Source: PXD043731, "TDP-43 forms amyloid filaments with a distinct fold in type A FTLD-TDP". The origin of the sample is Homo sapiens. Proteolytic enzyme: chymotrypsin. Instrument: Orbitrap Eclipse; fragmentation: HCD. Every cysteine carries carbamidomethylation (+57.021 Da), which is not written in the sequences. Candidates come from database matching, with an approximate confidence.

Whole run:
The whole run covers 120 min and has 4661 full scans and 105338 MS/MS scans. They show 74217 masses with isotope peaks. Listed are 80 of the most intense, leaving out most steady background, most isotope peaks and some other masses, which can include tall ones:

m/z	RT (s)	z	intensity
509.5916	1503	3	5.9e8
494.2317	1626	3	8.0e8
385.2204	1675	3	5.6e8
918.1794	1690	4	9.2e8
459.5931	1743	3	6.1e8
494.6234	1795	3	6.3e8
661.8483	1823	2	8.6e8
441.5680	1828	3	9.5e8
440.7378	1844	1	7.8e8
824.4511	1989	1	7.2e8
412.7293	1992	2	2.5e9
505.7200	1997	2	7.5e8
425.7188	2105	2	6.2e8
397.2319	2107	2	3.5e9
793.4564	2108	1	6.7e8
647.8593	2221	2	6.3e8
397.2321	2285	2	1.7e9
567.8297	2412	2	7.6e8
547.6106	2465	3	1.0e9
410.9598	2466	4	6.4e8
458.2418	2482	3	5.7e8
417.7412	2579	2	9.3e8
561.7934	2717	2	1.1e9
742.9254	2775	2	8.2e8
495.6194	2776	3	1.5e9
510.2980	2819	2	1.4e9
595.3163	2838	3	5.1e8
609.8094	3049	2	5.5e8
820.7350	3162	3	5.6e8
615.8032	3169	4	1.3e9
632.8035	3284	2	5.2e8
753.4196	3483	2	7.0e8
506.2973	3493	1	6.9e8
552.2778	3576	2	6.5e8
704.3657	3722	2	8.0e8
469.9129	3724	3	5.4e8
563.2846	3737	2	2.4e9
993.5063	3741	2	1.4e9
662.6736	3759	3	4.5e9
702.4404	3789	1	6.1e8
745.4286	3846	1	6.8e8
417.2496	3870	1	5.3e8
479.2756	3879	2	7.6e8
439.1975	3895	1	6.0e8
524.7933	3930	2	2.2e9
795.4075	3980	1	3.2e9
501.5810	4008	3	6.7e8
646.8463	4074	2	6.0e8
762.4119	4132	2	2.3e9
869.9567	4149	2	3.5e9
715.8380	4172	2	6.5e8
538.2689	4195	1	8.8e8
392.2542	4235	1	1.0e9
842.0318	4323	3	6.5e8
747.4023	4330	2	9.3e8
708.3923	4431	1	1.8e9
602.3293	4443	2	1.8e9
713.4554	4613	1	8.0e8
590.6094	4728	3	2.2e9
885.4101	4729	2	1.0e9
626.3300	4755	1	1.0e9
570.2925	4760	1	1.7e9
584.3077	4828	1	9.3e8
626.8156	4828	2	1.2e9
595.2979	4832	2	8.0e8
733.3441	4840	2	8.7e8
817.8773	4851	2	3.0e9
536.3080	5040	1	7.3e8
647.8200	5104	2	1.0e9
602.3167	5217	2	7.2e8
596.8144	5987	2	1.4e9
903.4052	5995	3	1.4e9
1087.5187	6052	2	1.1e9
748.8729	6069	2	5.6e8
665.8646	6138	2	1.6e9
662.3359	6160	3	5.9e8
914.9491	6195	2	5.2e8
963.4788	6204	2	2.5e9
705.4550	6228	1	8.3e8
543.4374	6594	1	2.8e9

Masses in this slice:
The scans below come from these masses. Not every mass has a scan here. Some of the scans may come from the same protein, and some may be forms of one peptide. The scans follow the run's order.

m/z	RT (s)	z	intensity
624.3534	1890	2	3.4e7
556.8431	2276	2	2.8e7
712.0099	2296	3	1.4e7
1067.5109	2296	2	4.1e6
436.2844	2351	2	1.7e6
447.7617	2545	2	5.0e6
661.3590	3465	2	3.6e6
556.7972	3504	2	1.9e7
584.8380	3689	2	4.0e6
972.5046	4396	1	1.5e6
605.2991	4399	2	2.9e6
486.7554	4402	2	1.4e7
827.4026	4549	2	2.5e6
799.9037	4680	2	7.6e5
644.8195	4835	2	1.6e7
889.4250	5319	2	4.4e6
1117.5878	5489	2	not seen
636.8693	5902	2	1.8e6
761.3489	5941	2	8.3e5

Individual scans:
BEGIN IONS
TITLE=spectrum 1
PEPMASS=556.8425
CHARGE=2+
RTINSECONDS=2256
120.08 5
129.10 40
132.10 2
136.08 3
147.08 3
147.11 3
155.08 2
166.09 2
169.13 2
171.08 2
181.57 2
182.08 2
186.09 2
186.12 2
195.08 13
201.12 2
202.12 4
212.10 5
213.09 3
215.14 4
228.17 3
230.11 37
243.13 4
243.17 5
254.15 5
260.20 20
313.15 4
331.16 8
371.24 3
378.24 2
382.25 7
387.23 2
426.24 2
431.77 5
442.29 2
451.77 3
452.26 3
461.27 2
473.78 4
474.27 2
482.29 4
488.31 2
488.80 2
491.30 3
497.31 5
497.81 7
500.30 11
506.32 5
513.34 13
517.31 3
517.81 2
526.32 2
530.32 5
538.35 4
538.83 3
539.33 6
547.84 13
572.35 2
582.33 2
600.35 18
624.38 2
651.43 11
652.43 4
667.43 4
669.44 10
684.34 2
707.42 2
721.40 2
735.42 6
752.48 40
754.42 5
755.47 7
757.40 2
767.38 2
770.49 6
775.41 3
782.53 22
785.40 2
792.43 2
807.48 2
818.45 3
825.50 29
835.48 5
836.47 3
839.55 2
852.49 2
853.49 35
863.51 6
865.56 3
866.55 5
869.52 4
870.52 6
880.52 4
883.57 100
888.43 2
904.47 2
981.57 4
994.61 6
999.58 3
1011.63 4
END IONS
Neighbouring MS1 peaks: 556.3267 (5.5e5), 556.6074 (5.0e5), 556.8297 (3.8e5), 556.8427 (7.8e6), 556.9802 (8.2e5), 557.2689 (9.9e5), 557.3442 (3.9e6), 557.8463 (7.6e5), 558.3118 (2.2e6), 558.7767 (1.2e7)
Identified fragments: 132.10 -> y1+ +L, 260.20 -> y2+ +K, 513.34 -> y5+ +PGV, 669.44 -> y6+ +R, 782.53 -> y7+ +L, 883.57 -> y8+ +T, 442.29 -> y8++, 1011.63 -> y9+ +Q, 506.32 -> y9++, 230.11 -> b2+ +TQ, 331.16 -> b3+ +T, 600.35 -> b5+ +LR, 754.42 -> b7+ +PG, 853.49 -> b8+ +V, 491.30 -> b9++ +K, 243.17 -> y2-NH3+, 865.56 -> y8-H2O+, 866.55 -> y8-NH3+, 994.61 -> y9-NH3+, 497.31 -> y9-H2O++, 497.81 -> y9-NH3++, 212.10 -> b2-H2O+, 213.09 -> b2-NH3+, 313.15 -> b3-H2O+, 426.24 -> b4-H2O+, 582.33 -> b5-H2O+, 835.48 -> b8-H2O+, 482.29 -> b9-H2O++, 202.12 -> a2+, 572.35 -> a5+, 825.50 -> a8+, 547.84 -> precursor-H2O++, 155.08 -> int(PG), 215.14 -> int(TL), 228.17 -> int(VK), 254.15 -> int(PGV), 371.24 -> int(TLR), 382.25 -> int(PGVK)
Hits: {"TQTLRPGVKL": 0.99}

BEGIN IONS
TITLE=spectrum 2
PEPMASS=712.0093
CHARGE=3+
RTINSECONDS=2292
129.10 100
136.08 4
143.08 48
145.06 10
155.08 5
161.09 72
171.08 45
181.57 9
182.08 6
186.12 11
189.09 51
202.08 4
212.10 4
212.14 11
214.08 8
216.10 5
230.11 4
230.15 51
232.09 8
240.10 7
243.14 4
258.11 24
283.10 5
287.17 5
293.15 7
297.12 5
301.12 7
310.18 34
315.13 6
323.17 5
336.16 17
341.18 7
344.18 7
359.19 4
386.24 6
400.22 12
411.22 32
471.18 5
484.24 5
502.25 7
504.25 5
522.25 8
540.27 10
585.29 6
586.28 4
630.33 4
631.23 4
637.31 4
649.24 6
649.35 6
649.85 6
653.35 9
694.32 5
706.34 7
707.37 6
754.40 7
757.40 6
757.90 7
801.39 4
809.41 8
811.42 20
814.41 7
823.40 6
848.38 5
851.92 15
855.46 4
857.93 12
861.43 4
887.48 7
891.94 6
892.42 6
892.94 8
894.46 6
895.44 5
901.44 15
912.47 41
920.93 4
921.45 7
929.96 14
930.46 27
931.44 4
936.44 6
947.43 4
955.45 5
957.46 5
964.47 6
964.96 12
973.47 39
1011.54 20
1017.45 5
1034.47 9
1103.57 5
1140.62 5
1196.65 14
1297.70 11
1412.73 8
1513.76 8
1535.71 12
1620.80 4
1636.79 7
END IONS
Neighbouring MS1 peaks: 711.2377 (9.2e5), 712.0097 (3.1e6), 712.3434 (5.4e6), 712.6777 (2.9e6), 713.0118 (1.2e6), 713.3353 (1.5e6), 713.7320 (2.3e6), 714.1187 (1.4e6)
Identified fragments: 182.08 -> y1+ +Y, 310.18 -> y2+ +K, 411.22 -> y3+ +T, 540.27 -> y4+ +E, 653.35 -> y5+ +L, 754.40 -> y6+ +T, 811.42 -> y7+ +G, 912.47 -> y8+ +T, 1011.54 -> y9+ +V, 1196.65 -> y11+ +GK, 1297.70 -> y12+ +T, 649.35 -> y12++, 1412.73 -> y13+ +D, 1513.76 -> y14+ +T, 757.40 -> y14++, 814.41 -> y15++ +N, 857.93 -> y16++ +S, 901.44 -> y17++ +S, 929.96 -> y18++ +G, 973.47 -> y19++ +S, 189.09 -> b2+ +ST, 293.15 -> y2-NH3+, 522.25 -> y4-H2O+, 894.46 -> y8-H2O+, 895.44 -> y8-NH3+, 892.94 -> y17-NH3++, 964.47 -> y19-H2O++, 964.96 -> y19-NH3++, 171.08 -> b2-H2O+, 258.11 -> b3-H2O+, 315.13 -> b4-H2O+, 161.09 -> a2+, 706.34 -> precursor-NH3+++, 145.06 -> int(SG), 186.12 -> int(GK), 202.08 -> int(SN), 212.14 -> int(TK-H2O), 214.08 -> int(SGS-H2O), 216.10 -> int(NT), 230.15 -> int(TK), 232.09 -> int(SGS), 287.17 -> int(TGK), 341.18 -> int(ETK-H2O), 359.19 -> int(ETK), 386.24 -> int(TGKV), 136.08 -> Y immonium, 649.85 -> y12++ isotope, 757.90 -> y14++ isotope, 930.46 -> y18++ isotope
Hits: {"STSGSSNTDTGKVTGTLETKY": 0.99}

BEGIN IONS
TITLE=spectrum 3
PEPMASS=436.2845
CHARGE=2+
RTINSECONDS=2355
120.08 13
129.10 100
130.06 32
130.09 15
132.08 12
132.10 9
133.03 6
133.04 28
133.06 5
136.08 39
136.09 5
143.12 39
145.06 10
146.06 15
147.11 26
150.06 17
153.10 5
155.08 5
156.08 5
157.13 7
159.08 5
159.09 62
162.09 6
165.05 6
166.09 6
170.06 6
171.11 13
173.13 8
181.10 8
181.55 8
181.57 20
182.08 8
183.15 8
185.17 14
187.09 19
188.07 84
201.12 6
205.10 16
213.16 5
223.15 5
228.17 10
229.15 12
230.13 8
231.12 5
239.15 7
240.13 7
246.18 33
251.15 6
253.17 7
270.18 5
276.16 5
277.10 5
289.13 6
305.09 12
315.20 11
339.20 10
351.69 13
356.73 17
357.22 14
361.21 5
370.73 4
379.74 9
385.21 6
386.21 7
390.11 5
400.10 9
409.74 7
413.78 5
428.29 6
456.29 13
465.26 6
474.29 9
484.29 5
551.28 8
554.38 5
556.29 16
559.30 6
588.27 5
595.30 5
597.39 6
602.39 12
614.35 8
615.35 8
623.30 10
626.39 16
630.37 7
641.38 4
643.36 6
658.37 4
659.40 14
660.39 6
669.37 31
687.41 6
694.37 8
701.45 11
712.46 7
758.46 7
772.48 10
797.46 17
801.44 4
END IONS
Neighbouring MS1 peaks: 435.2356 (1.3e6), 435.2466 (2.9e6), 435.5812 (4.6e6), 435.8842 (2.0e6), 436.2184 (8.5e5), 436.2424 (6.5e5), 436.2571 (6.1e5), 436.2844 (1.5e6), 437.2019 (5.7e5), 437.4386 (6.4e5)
Identified fragments: 147.11 -> y1+ +K, 246.18 -> y2+ +V, 361.21 -> y3+ +D, 474.29 -> y4+ +L, 602.39 -> y5+ +K, 701.45 -> y6+ +V, 171.11 -> b2+ +GL, 270.18 -> b3+ +V, 626.39 -> b6+ +KLD, 129.10 -> y1-H2O+, 130.09 -> y1-NH3+, 228.17 -> y2-H2O+, 229.15 -> y2-NH3+, 456.29 -> y4-H2O+, 153.10 -> b2-H2O+, 143.12 -> a2+
Hits: {"GLVKLDVK": 0.98}

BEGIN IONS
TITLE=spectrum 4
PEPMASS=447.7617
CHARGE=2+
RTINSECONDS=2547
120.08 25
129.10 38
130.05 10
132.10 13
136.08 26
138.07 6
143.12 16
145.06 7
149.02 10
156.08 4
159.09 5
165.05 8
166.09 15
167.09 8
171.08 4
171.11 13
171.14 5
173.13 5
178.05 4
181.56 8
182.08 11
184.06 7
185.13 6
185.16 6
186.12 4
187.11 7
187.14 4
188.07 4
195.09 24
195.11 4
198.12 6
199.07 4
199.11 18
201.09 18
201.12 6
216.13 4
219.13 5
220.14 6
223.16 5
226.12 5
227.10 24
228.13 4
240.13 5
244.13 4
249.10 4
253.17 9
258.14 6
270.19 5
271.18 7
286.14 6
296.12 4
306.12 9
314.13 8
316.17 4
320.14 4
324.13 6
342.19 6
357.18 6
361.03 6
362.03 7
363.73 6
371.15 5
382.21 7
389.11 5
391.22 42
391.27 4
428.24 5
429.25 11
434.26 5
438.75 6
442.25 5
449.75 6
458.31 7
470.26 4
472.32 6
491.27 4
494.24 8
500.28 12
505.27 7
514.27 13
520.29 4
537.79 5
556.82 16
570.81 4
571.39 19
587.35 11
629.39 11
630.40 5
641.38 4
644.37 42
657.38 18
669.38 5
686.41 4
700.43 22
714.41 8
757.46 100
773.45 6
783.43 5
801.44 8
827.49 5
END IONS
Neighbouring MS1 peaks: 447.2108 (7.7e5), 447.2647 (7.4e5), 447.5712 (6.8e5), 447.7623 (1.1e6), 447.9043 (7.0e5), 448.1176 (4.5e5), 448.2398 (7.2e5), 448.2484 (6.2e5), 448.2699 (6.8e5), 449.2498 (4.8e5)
Identified fragments: 132.10 -> y1+ +L, 472.32 -> y4+ +AIR, 571.39 -> y5+ +V, 700.43 -> y6+ +E, 757.46 -> y7+ +G, 195.09 -> b2+ +HG, 324.13 -> b3+ +E, 494.24 -> b5+ +VA, 382.21 -> b7++ +IR, 270.19 -> y2-H2O+, 271.18 -> y2-NH3+, 306.12 -> b3-H2O+, 167.09 -> a2+, 438.75 -> precursor-H2O++, 286.14 -> int(GEV), 357.18 -> int(GEVA)
Hits: {"HGEVAIRL": 0.99}

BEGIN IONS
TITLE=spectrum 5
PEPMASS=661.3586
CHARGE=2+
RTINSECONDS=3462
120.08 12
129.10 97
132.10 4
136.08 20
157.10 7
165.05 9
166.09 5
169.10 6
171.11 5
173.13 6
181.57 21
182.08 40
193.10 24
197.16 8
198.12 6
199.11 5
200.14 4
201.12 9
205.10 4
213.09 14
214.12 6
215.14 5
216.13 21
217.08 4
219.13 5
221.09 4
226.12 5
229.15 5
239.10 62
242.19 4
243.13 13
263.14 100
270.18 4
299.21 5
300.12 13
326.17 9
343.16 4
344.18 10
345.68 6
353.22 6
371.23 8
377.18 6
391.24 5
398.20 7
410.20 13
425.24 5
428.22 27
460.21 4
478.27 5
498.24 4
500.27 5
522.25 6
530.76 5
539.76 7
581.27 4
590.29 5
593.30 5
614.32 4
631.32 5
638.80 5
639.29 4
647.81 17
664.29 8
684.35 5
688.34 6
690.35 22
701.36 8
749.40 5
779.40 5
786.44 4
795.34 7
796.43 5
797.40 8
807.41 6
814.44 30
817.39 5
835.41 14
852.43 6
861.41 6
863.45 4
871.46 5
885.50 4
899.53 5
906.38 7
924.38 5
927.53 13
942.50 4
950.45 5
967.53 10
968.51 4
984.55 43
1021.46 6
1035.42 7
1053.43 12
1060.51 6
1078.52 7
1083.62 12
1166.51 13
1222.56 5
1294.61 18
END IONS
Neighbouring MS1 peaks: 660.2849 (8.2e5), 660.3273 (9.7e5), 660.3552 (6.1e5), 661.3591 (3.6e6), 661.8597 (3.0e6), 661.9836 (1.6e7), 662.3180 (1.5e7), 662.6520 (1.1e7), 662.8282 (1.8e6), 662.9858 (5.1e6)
Identified fragments: 182.08 -> y1+ +Y, 239.10 -> y2+ +G, 200.14 -> b2+ +AK, 299.21 -> b3+ +V, 614.32 -> b6+ +NNS, 701.36 -> b7+ +S, 814.44 -> b8+ +L, 927.53 -> b9+ +I, 984.55 -> b10+ +G, 1083.62 -> b11+ +V, 221.09 -> y2-H2O+, 377.18 -> y4-H2O+, 796.43 -> b8-H2O+, 797.40 -> b8-NH3+, 967.53 -> b10-NH3+, 899.53 -> a9+, 214.12 -> int(GVG), 270.18 -> int(IGV), 371.23 -> int(SLIG), 136.08 -> Y immonium
Hits: {"AKVNNSSLIGVGY": 0.99}

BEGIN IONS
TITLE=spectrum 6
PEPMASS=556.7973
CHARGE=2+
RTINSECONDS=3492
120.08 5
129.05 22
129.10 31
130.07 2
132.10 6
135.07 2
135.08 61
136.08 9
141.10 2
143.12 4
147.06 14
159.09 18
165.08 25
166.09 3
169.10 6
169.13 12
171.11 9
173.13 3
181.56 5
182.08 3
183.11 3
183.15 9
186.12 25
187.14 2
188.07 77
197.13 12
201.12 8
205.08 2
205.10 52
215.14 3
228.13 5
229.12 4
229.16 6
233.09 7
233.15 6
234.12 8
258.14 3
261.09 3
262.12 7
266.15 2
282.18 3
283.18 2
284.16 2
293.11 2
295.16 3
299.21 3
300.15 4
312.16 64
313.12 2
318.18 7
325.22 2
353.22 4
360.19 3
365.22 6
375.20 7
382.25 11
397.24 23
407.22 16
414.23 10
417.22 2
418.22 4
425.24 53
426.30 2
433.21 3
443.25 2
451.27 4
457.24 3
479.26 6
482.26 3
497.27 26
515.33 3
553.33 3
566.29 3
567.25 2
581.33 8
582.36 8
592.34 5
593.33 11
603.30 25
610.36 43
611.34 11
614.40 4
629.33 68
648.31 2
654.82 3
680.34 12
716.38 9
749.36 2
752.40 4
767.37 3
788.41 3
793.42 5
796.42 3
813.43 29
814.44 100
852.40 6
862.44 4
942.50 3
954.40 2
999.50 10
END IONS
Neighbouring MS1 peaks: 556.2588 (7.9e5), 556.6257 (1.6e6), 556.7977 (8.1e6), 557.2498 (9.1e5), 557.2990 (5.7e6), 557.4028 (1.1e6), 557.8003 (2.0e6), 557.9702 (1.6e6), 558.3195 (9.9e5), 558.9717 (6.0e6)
Identified fragments: 205.10 -> y1+ +W, 418.22 -> y3+ +GR, 603.30 -> y5+ +GQ, 716.38 -> y6+ +I, 813.43 -> y7+ +P, 407.22 -> y7++, 999.50 -> y9+ +GE, 171.11 -> b2+ +LG, 300.15 -> b3+ +E, 143.12 -> a2+, 159.09 -> W immonium
Hits: {"LGEPIGQGRW": 0.99}

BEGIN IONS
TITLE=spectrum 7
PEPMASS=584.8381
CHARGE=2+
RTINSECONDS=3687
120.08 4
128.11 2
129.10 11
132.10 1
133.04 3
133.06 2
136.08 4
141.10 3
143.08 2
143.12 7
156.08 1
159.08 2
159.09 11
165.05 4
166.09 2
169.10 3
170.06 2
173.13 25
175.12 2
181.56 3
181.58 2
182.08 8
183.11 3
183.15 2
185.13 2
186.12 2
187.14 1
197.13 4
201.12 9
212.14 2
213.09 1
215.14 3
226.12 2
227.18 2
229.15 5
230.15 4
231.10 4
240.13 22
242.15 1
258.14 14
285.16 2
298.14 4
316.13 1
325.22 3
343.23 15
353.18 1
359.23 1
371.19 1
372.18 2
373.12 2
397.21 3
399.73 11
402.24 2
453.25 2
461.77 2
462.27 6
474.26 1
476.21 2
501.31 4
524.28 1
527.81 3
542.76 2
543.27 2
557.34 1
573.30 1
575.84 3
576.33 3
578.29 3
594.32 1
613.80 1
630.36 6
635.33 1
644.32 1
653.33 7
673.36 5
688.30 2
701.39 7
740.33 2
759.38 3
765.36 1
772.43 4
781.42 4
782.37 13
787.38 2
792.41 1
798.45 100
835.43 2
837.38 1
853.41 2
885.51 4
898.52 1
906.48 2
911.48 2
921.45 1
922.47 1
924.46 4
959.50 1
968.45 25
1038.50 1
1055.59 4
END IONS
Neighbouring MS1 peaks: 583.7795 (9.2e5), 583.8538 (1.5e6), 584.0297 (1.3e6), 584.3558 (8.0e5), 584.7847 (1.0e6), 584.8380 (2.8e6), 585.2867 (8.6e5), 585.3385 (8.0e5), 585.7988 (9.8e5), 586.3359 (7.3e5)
Identified fragments: 175.12 -> y1+ +R, 402.24 -> y3+ +IN, 501.31 -> y4+ +V, 630.36 -> y5+ +E, 701.39 -> y6+ +A, 798.45 -> y7+ +P, 399.73 -> y7++, 1055.59 -> y10+ +SGI, 201.12 -> b2+ +LS, 258.14 -> b3+ +G, 781.42 -> y7-NH3+, 183.11 -> b2-H2O+, 240.13 -> b3-H2O+, 173.13 -> a2+, 230.15 -> a3+, 141.10 -> int(PA-CO), 169.10 -> int(PA), 298.14 -> int(PAE), 397.21 -> int(PAEV)
Hits: {"LSGIPAEVINR": 0.99}

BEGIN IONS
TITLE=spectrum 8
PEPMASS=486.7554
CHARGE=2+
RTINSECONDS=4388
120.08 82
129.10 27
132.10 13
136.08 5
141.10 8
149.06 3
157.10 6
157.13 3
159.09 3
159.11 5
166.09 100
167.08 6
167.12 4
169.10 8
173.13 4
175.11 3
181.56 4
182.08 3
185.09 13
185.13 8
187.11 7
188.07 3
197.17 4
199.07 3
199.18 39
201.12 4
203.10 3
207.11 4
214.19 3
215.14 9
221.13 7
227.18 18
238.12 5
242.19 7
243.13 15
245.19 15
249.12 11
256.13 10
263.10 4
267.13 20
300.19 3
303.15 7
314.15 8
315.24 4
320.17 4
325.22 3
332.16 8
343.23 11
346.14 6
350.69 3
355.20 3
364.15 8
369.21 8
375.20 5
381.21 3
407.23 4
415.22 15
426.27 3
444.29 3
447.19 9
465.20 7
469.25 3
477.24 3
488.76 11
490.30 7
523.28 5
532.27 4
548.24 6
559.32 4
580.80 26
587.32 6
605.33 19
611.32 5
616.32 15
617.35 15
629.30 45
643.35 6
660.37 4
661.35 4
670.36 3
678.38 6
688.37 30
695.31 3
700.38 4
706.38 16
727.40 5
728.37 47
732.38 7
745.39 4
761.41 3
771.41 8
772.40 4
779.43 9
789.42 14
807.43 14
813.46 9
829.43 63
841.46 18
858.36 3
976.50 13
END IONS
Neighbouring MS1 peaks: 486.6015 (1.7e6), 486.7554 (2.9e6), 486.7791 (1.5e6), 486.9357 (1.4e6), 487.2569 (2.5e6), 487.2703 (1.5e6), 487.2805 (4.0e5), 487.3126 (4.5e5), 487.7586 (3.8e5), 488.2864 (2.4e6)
Identified fragments: 166.09 -> y1+ +F, 267.13 -> y2+ +T, 242.19 -> b2+ +KL, 343.23 -> b3+ +T, 490.30 -> b4+ +F, 605.33 -> b5+ +D, 706.38 -> b6+ +T, 807.43 -> b7+ +T, 249.12 -> y2-H2O+, 465.20 -> y4-H2O+, 325.22 -> b3-H2O+, 587.32 -> b5-H2O+, 688.37 -> b6-H2O+, 789.42 -> b7-H2O+, 214.19 -> a2+, 315.24 -> a3+, 678.38 -> a6+, 779.43 -> a7+, 346.14 -> int(TFD-H2O), 364.15 -> int(TFD), 477.24 -> int(LTFD), 120.08 -> F immonium
Hits: {"KLTFDTTF": 0.99}

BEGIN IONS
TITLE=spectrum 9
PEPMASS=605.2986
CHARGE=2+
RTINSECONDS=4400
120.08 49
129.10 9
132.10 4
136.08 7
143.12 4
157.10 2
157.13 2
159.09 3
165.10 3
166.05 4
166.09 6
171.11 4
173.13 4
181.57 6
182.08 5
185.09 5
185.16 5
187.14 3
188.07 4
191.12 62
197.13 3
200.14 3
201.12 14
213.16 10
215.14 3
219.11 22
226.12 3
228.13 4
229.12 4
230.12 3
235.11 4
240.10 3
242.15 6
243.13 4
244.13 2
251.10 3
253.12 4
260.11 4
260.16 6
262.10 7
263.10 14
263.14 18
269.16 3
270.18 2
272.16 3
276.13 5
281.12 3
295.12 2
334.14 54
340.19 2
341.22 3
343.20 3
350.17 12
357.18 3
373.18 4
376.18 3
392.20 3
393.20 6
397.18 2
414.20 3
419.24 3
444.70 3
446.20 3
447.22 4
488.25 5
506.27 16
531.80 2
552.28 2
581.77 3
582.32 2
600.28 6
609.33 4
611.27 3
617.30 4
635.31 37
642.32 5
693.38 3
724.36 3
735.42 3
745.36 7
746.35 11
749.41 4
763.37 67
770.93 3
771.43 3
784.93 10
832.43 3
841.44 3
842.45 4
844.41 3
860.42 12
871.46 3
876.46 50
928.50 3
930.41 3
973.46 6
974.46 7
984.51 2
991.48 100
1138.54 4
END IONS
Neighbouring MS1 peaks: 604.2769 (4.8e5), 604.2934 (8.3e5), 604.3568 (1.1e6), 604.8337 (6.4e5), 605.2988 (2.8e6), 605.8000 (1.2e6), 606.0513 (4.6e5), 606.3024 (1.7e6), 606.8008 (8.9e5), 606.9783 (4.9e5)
Identified fragments: 166.09 -> y1+ +F, 253.12 -> y2+ +S, 350.17 -> y3+ +P, 506.27 -> y4+ +R, 635.31 -> y5+ +E, 763.37 -> y6+ +Q, 876.46 -> y7+ +L, 991.48 -> y8+ +D, 1138.54 -> y9+ +F, 219.11 -> b2+ +AF, 334.14 -> b3+ +D, 447.22 -> b4+ +L, 860.42 -> b7+ +QER, 235.11 -> y2-H2O+, 617.30 -> y5-H2O+, 745.36 -> y6-H2O+, 746.35 -> y6-NH3+, 373.18 -> y6-H2O++, 974.46 -> y8-NH3+, 191.12 -> a2+, 832.43 -> a7+, 157.10 -> int(PS-CO), 185.09 -> int(PS), 201.12 -> int(DL-CO), 229.12 -> int(DL), 242.15 -> int(LQ), 263.10 -> int(FD), 357.18 -> int(DLQ), 120.08 -> F immonium
Hits: {"AFDLQERPSF": 0.99}

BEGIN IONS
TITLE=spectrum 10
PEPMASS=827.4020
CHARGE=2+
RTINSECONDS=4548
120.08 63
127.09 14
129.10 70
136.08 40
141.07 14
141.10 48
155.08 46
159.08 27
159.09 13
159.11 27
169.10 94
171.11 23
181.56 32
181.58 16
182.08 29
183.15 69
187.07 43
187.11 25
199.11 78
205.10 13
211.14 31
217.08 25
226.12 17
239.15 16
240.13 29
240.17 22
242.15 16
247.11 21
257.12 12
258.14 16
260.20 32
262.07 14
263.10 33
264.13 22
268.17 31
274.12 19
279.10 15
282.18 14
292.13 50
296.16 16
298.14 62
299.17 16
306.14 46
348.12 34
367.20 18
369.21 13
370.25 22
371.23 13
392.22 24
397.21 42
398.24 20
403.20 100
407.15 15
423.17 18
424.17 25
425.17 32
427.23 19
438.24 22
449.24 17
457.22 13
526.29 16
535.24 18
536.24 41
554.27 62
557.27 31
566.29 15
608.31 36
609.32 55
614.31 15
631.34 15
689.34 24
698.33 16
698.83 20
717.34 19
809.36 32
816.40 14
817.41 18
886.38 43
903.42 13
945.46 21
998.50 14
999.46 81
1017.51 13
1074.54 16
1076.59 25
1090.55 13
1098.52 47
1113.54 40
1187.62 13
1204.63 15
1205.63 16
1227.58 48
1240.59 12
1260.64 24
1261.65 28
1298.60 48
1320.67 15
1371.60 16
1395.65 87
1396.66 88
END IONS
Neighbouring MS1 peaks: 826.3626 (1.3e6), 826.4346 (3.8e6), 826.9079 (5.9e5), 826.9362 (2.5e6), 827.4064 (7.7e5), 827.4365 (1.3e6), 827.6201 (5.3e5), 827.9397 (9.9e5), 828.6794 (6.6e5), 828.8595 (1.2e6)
Identified fragments: 182.08 -> y1+ +Y, 886.38 -> y7+, 999.46 -> y8+ +I, 1098.52 -> y9+ +V, 1227.58 -> y10+ +E, 1298.60 -> y11+ +A, 1395.65 -> y12+ +P, 698.33 -> y12++, 258.14 -> b3+ +SGI, 240.13 -> b3-H2O+, 136.08 -> Y immonium, 698.83 -> y12++ isotope, 1396.66 -> y12+ isotope
Hits: {"SGIPAEVINRSMDTY via the M+1 peak": 0.99}

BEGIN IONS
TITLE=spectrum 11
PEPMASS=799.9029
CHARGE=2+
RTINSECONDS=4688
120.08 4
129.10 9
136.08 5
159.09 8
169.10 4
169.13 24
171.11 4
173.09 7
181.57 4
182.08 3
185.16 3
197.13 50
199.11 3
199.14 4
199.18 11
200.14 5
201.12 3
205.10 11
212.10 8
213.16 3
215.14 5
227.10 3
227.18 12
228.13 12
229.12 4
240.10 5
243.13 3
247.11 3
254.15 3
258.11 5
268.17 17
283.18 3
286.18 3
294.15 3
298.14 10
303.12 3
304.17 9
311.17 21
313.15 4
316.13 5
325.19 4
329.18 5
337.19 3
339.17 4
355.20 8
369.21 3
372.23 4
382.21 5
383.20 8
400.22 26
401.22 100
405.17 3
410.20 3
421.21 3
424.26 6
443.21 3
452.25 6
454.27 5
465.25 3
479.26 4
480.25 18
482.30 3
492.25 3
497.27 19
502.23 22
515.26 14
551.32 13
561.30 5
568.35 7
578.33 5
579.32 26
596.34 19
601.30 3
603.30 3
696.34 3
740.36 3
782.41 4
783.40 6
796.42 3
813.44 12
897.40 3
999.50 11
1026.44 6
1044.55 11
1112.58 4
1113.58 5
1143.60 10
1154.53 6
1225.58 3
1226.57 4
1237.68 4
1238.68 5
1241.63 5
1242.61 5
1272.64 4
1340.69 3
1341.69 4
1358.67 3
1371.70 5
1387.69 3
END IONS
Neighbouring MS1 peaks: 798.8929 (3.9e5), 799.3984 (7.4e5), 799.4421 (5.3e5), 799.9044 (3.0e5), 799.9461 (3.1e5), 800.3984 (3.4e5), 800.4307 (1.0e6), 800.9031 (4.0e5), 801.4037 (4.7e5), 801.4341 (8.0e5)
Identified fragments: 205.10 -> y1+ +W, 603.30 -> y5+, 813.44 -> y7+ +PI, 999.50 -> y9+ +GE, 1112.58 -> y10+ +L, 1241.63 -> y11+ +E, 1340.69 -> y12+ +V, 258.11 -> b2+ +EQ, 240.10 -> b2-H2O+, 339.17 -> b3-H2O+, 329.18 -> a3+, 159.09 -> W immonium, 1113.58 -> y10+ isotope, 1341.69 -> y12+ isotope
Hits: {"EQVELGEPIGQGRW via the M+1 peak": 0.90}

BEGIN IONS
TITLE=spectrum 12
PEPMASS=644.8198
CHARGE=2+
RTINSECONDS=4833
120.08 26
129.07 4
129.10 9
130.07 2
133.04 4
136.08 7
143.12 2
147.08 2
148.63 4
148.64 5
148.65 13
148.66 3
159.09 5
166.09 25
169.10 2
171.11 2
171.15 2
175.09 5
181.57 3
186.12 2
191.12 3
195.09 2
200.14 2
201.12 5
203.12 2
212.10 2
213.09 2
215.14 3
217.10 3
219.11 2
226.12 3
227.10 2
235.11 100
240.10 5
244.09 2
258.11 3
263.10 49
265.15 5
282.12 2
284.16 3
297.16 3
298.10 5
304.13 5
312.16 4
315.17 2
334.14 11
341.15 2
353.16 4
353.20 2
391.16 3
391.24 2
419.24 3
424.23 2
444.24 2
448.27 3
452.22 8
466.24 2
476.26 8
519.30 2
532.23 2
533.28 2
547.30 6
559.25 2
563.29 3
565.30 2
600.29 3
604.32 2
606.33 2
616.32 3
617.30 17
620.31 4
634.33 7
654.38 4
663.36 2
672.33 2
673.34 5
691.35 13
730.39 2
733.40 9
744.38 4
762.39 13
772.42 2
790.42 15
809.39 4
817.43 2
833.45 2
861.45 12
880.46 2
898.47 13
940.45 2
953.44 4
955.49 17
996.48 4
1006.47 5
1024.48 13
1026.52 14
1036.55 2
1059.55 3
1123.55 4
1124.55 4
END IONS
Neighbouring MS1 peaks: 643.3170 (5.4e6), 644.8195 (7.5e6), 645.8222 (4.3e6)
Identified fragments: 166.09 -> y1+ +F, 265.15 -> y2+ +V, 617.30 -> y6+, 730.39 -> y7+ +I, 898.47 -> y9+ +PA, 955.49 -> y10+ +G, 1026.52 -> y11+ +A, 263.10 -> b2+ +DF, 334.14 -> b3+ +A, 391.16 -> b4+ +G, 559.25 -> b6+ +PA, 672.33 -> b7+ +I, 809.39 -> b8+ +H, 953.44 -> b10+ +GS, 1024.48 -> b11+ +A, 1123.55 -> b12+ +V, 880.46 -> y9-H2O+, 1006.47 -> b11-H2O+, 235.11 -> a2+, 996.48 -> a11+, 129.07 -> int(AG), 143.12 -> int(AV-CO), 169.10 -> int(PA), 171.11 -> int(AV), 191.12 -> int(FA-CO), 195.09 -> int(HG), 219.11 -> int(FA), 226.12 -> int(AGP), 282.12 -> int(HGS), 297.16 -> int(AGPA), 315.17 -> int(GSAV), 353.16 -> int(HGSA), 419.24 -> int(PAIH), 476.26 -> int(PAIHG), 563.29 -> int(PAIHGS), 120.08 -> F immonium, 1124.55 -> b12+ isotope
Hits: {"DFAGPAIHGSAVF": 0.99}

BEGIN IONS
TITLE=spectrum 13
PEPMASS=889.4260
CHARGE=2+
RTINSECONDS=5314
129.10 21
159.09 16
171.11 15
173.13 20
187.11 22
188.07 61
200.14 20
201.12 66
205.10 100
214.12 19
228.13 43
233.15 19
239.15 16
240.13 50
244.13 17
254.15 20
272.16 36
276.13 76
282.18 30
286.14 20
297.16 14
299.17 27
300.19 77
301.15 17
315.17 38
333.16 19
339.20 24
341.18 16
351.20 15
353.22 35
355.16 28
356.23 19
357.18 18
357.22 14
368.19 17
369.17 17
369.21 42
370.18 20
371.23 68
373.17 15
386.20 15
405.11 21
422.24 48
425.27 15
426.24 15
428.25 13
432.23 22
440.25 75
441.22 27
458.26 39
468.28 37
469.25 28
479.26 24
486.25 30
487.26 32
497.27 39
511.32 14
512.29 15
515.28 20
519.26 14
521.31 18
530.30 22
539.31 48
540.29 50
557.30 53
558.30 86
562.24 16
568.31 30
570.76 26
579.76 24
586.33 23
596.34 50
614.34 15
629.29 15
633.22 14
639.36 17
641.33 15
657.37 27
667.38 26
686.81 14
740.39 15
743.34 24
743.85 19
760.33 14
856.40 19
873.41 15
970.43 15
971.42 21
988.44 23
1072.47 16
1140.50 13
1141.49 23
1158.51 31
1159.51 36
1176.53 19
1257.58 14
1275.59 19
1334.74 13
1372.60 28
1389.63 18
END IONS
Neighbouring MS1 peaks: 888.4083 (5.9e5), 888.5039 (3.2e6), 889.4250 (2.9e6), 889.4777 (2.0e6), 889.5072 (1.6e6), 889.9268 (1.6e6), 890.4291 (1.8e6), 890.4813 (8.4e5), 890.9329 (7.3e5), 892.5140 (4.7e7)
Identified fragments: 205.10 -> y1+ +W, 276.13 -> y2+ +A, 356.23 -> b3+ +QKV, 760.33 -> b6+ +CED, 873.41 -> b7+ +L, 988.44 -> b8+ +D, 1176.53 -> b10+ +TS, 1275.59 -> b11+ +V, 1389.63 -> b12+ +N, 239.15 -> b2-H2O+, 240.13 -> b2-NH3+, 339.20 -> b3-NH3+, 970.43 -> b8-H2O+, 971.42 -> b8-NH3+, 1158.51 -> b10-H2O+, 579.76 -> b10-H2O++, 1257.58 -> b11-H2O+, 1372.60 -> b12-NH3+, 299.17 -> int(NLA), 301.15 -> int(SVN), 405.11 -> int(CED), 159.09 -> W immonium, 1159.51 -> b10-H2O+ isotope
Hits: {"QKVCEDLDTSVNLAW": 0.99}

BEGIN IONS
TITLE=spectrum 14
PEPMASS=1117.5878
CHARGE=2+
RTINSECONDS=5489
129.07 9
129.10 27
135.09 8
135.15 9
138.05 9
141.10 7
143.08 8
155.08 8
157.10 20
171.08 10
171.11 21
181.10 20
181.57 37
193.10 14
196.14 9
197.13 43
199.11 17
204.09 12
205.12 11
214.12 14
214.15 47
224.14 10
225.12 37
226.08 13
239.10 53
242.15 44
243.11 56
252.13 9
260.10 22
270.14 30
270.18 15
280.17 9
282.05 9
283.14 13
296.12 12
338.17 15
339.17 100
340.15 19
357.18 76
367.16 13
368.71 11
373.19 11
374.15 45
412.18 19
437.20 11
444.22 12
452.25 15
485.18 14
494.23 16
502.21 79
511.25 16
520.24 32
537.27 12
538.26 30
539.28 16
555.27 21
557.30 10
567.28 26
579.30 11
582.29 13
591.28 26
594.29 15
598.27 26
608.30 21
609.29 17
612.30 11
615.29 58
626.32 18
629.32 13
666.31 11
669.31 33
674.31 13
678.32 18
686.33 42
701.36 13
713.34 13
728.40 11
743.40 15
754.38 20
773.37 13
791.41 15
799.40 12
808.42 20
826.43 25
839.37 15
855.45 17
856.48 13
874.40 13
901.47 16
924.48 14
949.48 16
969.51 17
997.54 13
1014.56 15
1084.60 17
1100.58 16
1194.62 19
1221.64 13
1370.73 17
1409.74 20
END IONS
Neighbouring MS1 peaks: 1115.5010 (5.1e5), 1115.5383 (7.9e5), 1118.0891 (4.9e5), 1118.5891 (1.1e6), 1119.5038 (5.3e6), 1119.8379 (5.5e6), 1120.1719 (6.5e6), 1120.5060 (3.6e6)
Identified fragments: 239.10 -> y2+ +GY, 338.17 -> y3+ +V, 242.15 -> b2+ +QL, 357.18 -> b3+ +D, 555.27 -> b5+ +PT, 626.32 -> b6+ +A, 713.34 -> b7+ +S, 826.43 -> b8+ +I, 224.14 -> b2-H2O+, 225.12 -> b2-NH3+, 339.17 -> b3-H2O+, 340.15 -> b3-NH3+, 437.20 -> b4-NH3+, 537.27 -> b5-H2O+, 538.26 -> b5-NH3+, 608.30 -> b6-H2O+, 609.29 -> b6-NH3+, 808.42 -> b8-H2O+, 1194.62 -> b12-NH3+, 855.45 -> b17-NH3++, 214.15 -> a2+, 214.12 -> int(GVG), 252.13 -> int(PTA-H2O), 270.14 -> int(PTA), 270.18 -> int(IGV)
Hits: {"QLDPTASISAKVNNSSLIGVGY": 0.90}

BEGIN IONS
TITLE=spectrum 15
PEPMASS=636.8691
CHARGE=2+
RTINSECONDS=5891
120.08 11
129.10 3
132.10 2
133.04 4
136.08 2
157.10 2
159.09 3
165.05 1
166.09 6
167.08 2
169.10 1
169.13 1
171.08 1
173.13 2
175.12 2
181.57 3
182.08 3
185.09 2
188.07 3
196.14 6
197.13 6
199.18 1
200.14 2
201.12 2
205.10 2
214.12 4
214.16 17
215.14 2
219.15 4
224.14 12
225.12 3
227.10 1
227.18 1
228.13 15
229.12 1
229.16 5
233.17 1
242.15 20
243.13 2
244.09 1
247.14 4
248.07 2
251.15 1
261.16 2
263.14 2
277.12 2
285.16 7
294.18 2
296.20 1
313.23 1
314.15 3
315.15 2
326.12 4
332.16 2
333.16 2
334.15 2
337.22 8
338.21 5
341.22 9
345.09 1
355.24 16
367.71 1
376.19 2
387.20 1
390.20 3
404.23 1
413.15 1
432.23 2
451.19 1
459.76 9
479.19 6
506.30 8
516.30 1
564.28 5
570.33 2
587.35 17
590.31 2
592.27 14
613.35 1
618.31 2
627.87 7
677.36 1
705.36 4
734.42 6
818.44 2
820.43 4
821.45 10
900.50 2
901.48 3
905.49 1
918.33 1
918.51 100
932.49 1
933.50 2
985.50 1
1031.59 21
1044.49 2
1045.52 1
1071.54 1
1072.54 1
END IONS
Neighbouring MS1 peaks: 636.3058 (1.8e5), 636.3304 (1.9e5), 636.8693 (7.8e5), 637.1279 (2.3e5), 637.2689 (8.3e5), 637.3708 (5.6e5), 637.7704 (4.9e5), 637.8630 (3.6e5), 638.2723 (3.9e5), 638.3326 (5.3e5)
Identified fragments: 175.12 -> y1+ +R, 587.35 -> y5+, 294.18 -> y5++, 734.42 -> y6+ +F, 367.71 -> y6++, 821.45 -> y7+ +S, 918.51 -> y8+ +P, 459.76 -> y8++, 1031.59 -> y9+ +L, 516.30 -> y9++, 242.15 -> b2+ +QL, 355.24 -> b3+ +L, 570.33 -> y5-NH3+, 900.50 -> y8-H2O+, 901.48 -> y8-NH3+, 224.14 -> b2-H2O+, 225.12 -> b2-NH3+, 337.22 -> b3-H2O+, 338.21 -> b3-NH3+, 214.16 -> a2+, 627.87 -> precursor-H2O++, 157.10 -> int(PS-CO), 167.08 -> int(PS-H2O), 185.09 -> int(PS), 197.13 -> int(TL-H2O), 199.18 -> int(LL-CO), 215.14 -> int(TL), 227.18 -> int(LL), 314.15 -> int(PSF-H2O), 332.16 -> int(PSF), 120.08 -> F immonium
Hits: {"QLLPSFPTLTR": 0.99}

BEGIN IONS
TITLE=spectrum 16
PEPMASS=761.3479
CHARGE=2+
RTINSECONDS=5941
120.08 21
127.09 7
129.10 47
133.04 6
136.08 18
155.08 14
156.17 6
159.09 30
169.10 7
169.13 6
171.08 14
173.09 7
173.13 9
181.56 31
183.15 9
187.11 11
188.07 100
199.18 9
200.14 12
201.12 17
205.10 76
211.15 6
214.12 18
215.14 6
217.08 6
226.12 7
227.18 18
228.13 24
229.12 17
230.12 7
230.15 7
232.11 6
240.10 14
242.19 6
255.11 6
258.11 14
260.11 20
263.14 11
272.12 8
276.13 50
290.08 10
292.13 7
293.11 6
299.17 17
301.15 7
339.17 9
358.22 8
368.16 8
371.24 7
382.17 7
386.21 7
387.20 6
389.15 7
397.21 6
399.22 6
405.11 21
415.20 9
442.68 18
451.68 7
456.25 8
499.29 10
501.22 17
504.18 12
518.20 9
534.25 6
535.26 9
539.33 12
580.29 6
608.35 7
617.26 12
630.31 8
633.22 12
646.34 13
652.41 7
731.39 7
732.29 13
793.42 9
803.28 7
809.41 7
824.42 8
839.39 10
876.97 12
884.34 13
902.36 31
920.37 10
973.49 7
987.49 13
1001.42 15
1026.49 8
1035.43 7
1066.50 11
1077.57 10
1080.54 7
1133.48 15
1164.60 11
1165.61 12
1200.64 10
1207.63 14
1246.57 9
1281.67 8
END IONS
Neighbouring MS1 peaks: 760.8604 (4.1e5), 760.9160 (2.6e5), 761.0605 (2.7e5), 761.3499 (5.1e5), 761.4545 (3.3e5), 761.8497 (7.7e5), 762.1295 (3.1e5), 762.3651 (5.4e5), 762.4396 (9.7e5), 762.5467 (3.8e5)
Against scan 13, the neutral mass is about 256.16 Da lighter. Shared peaks include scan 13's y1+ and y2+. Moved by the same mass: that scan's b6+ to 504.18 (b4+ here), b7+ to 617.26 (b5+ here), b8+ to 732.29 (b6+ here), b10+ to 920.37 (b8+ here), b12+ to 1133.48 (b10+ here).
Identified fragments: 205.10 -> y1+ +W, 276.13 -> y2+ +A, 260.11 -> b2+ +VC, 389.15 -> b3+ +E, 504.18 -> b4+ +D, 617.26 -> b5+ +L, 732.29 -> b6+ +D, 920.37 -> b8+ +TS, 1133.48 -> b10+ +VN, 1246.57 -> b11+ +L, 902.36 -> b8-H2O+, 1001.42 -> b9-H2O+, 232.11 -> a2+, 299.17 -> int(NLA), 301.15 -> int(SVN), 405.11 -> int(CED), 518.20 -> int(CEDL), 133.04 -> C(cam) immonium, 159.09 -> W immonium
Hits: {"VCEDLDTSVNLAW": 0.99}

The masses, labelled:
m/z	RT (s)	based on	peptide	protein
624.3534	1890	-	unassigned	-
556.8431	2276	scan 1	TQTLRPGVKL	VDAC2 (or a close relative)
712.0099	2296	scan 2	STSGSSNTDTGKVTGTLETKY	VDAC2
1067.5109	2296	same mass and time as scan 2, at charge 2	STSGSSNTDTGKVTGTLETKY	VDAC2
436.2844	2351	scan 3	GLVKLDVK	VDAC2
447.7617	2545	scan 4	HGEVAIRL	KSR1 (or a close relative)
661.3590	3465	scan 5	AKVNNSSLIGVGY	VDAC2
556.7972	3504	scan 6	LGEPIGQGRW	KSR1
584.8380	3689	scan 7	LSGIPAEVINR	CAMLG
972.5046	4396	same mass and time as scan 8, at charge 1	KLTFDTTF	VDAC2
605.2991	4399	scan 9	AFDLQERPSF	KSR1
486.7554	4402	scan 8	KLTFDTTF	VDAC2
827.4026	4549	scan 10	SGIPAEVINRSMDTY via the M+1 peak	CAMLG
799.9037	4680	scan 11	EQVELGEPIGQGRW via the M+1 peak	KSR1
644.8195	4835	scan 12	DFAGPAIHGSAVF	VDAC2
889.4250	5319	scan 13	QKVCEDLDTSVNLAW	VDAC2
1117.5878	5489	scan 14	QLDPTASISAKVNNSSLIGVGY	VDAC2
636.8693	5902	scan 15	QLLPSFPTLTR	KSR1
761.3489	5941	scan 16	VCEDLDTSVNLAW	VDAC2

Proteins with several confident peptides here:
- Scans 1, 2, 3, 5, 8, 12, 13, 14 and 16: 9 peptides of Non-selective voltage-gated ion channel VDAC2 (VDAC2, P45880). These scans cover residues 36-43, 53-73, 107-114, 143-155, 207-221 and 237-268 of its 294 residues. 1 of the peptides could also come from a close relative.
- Scans 4, 6, 9, 11 and 15: 5 peptides of Kinase suppressor of Ras 1 (KSR1, Q8IVT5). These scans cover residues 298-308, 611-624, 633-640 and 861-870 of its 923 residues. 1 of the peptides could also come from a close relative.
- Scans 7 and 10: 2 peptides of Guided entry of tail-anchored proteins factor CAMLG (CAMLG, P49069). These scans cover residues 249-264 of its 296 residues.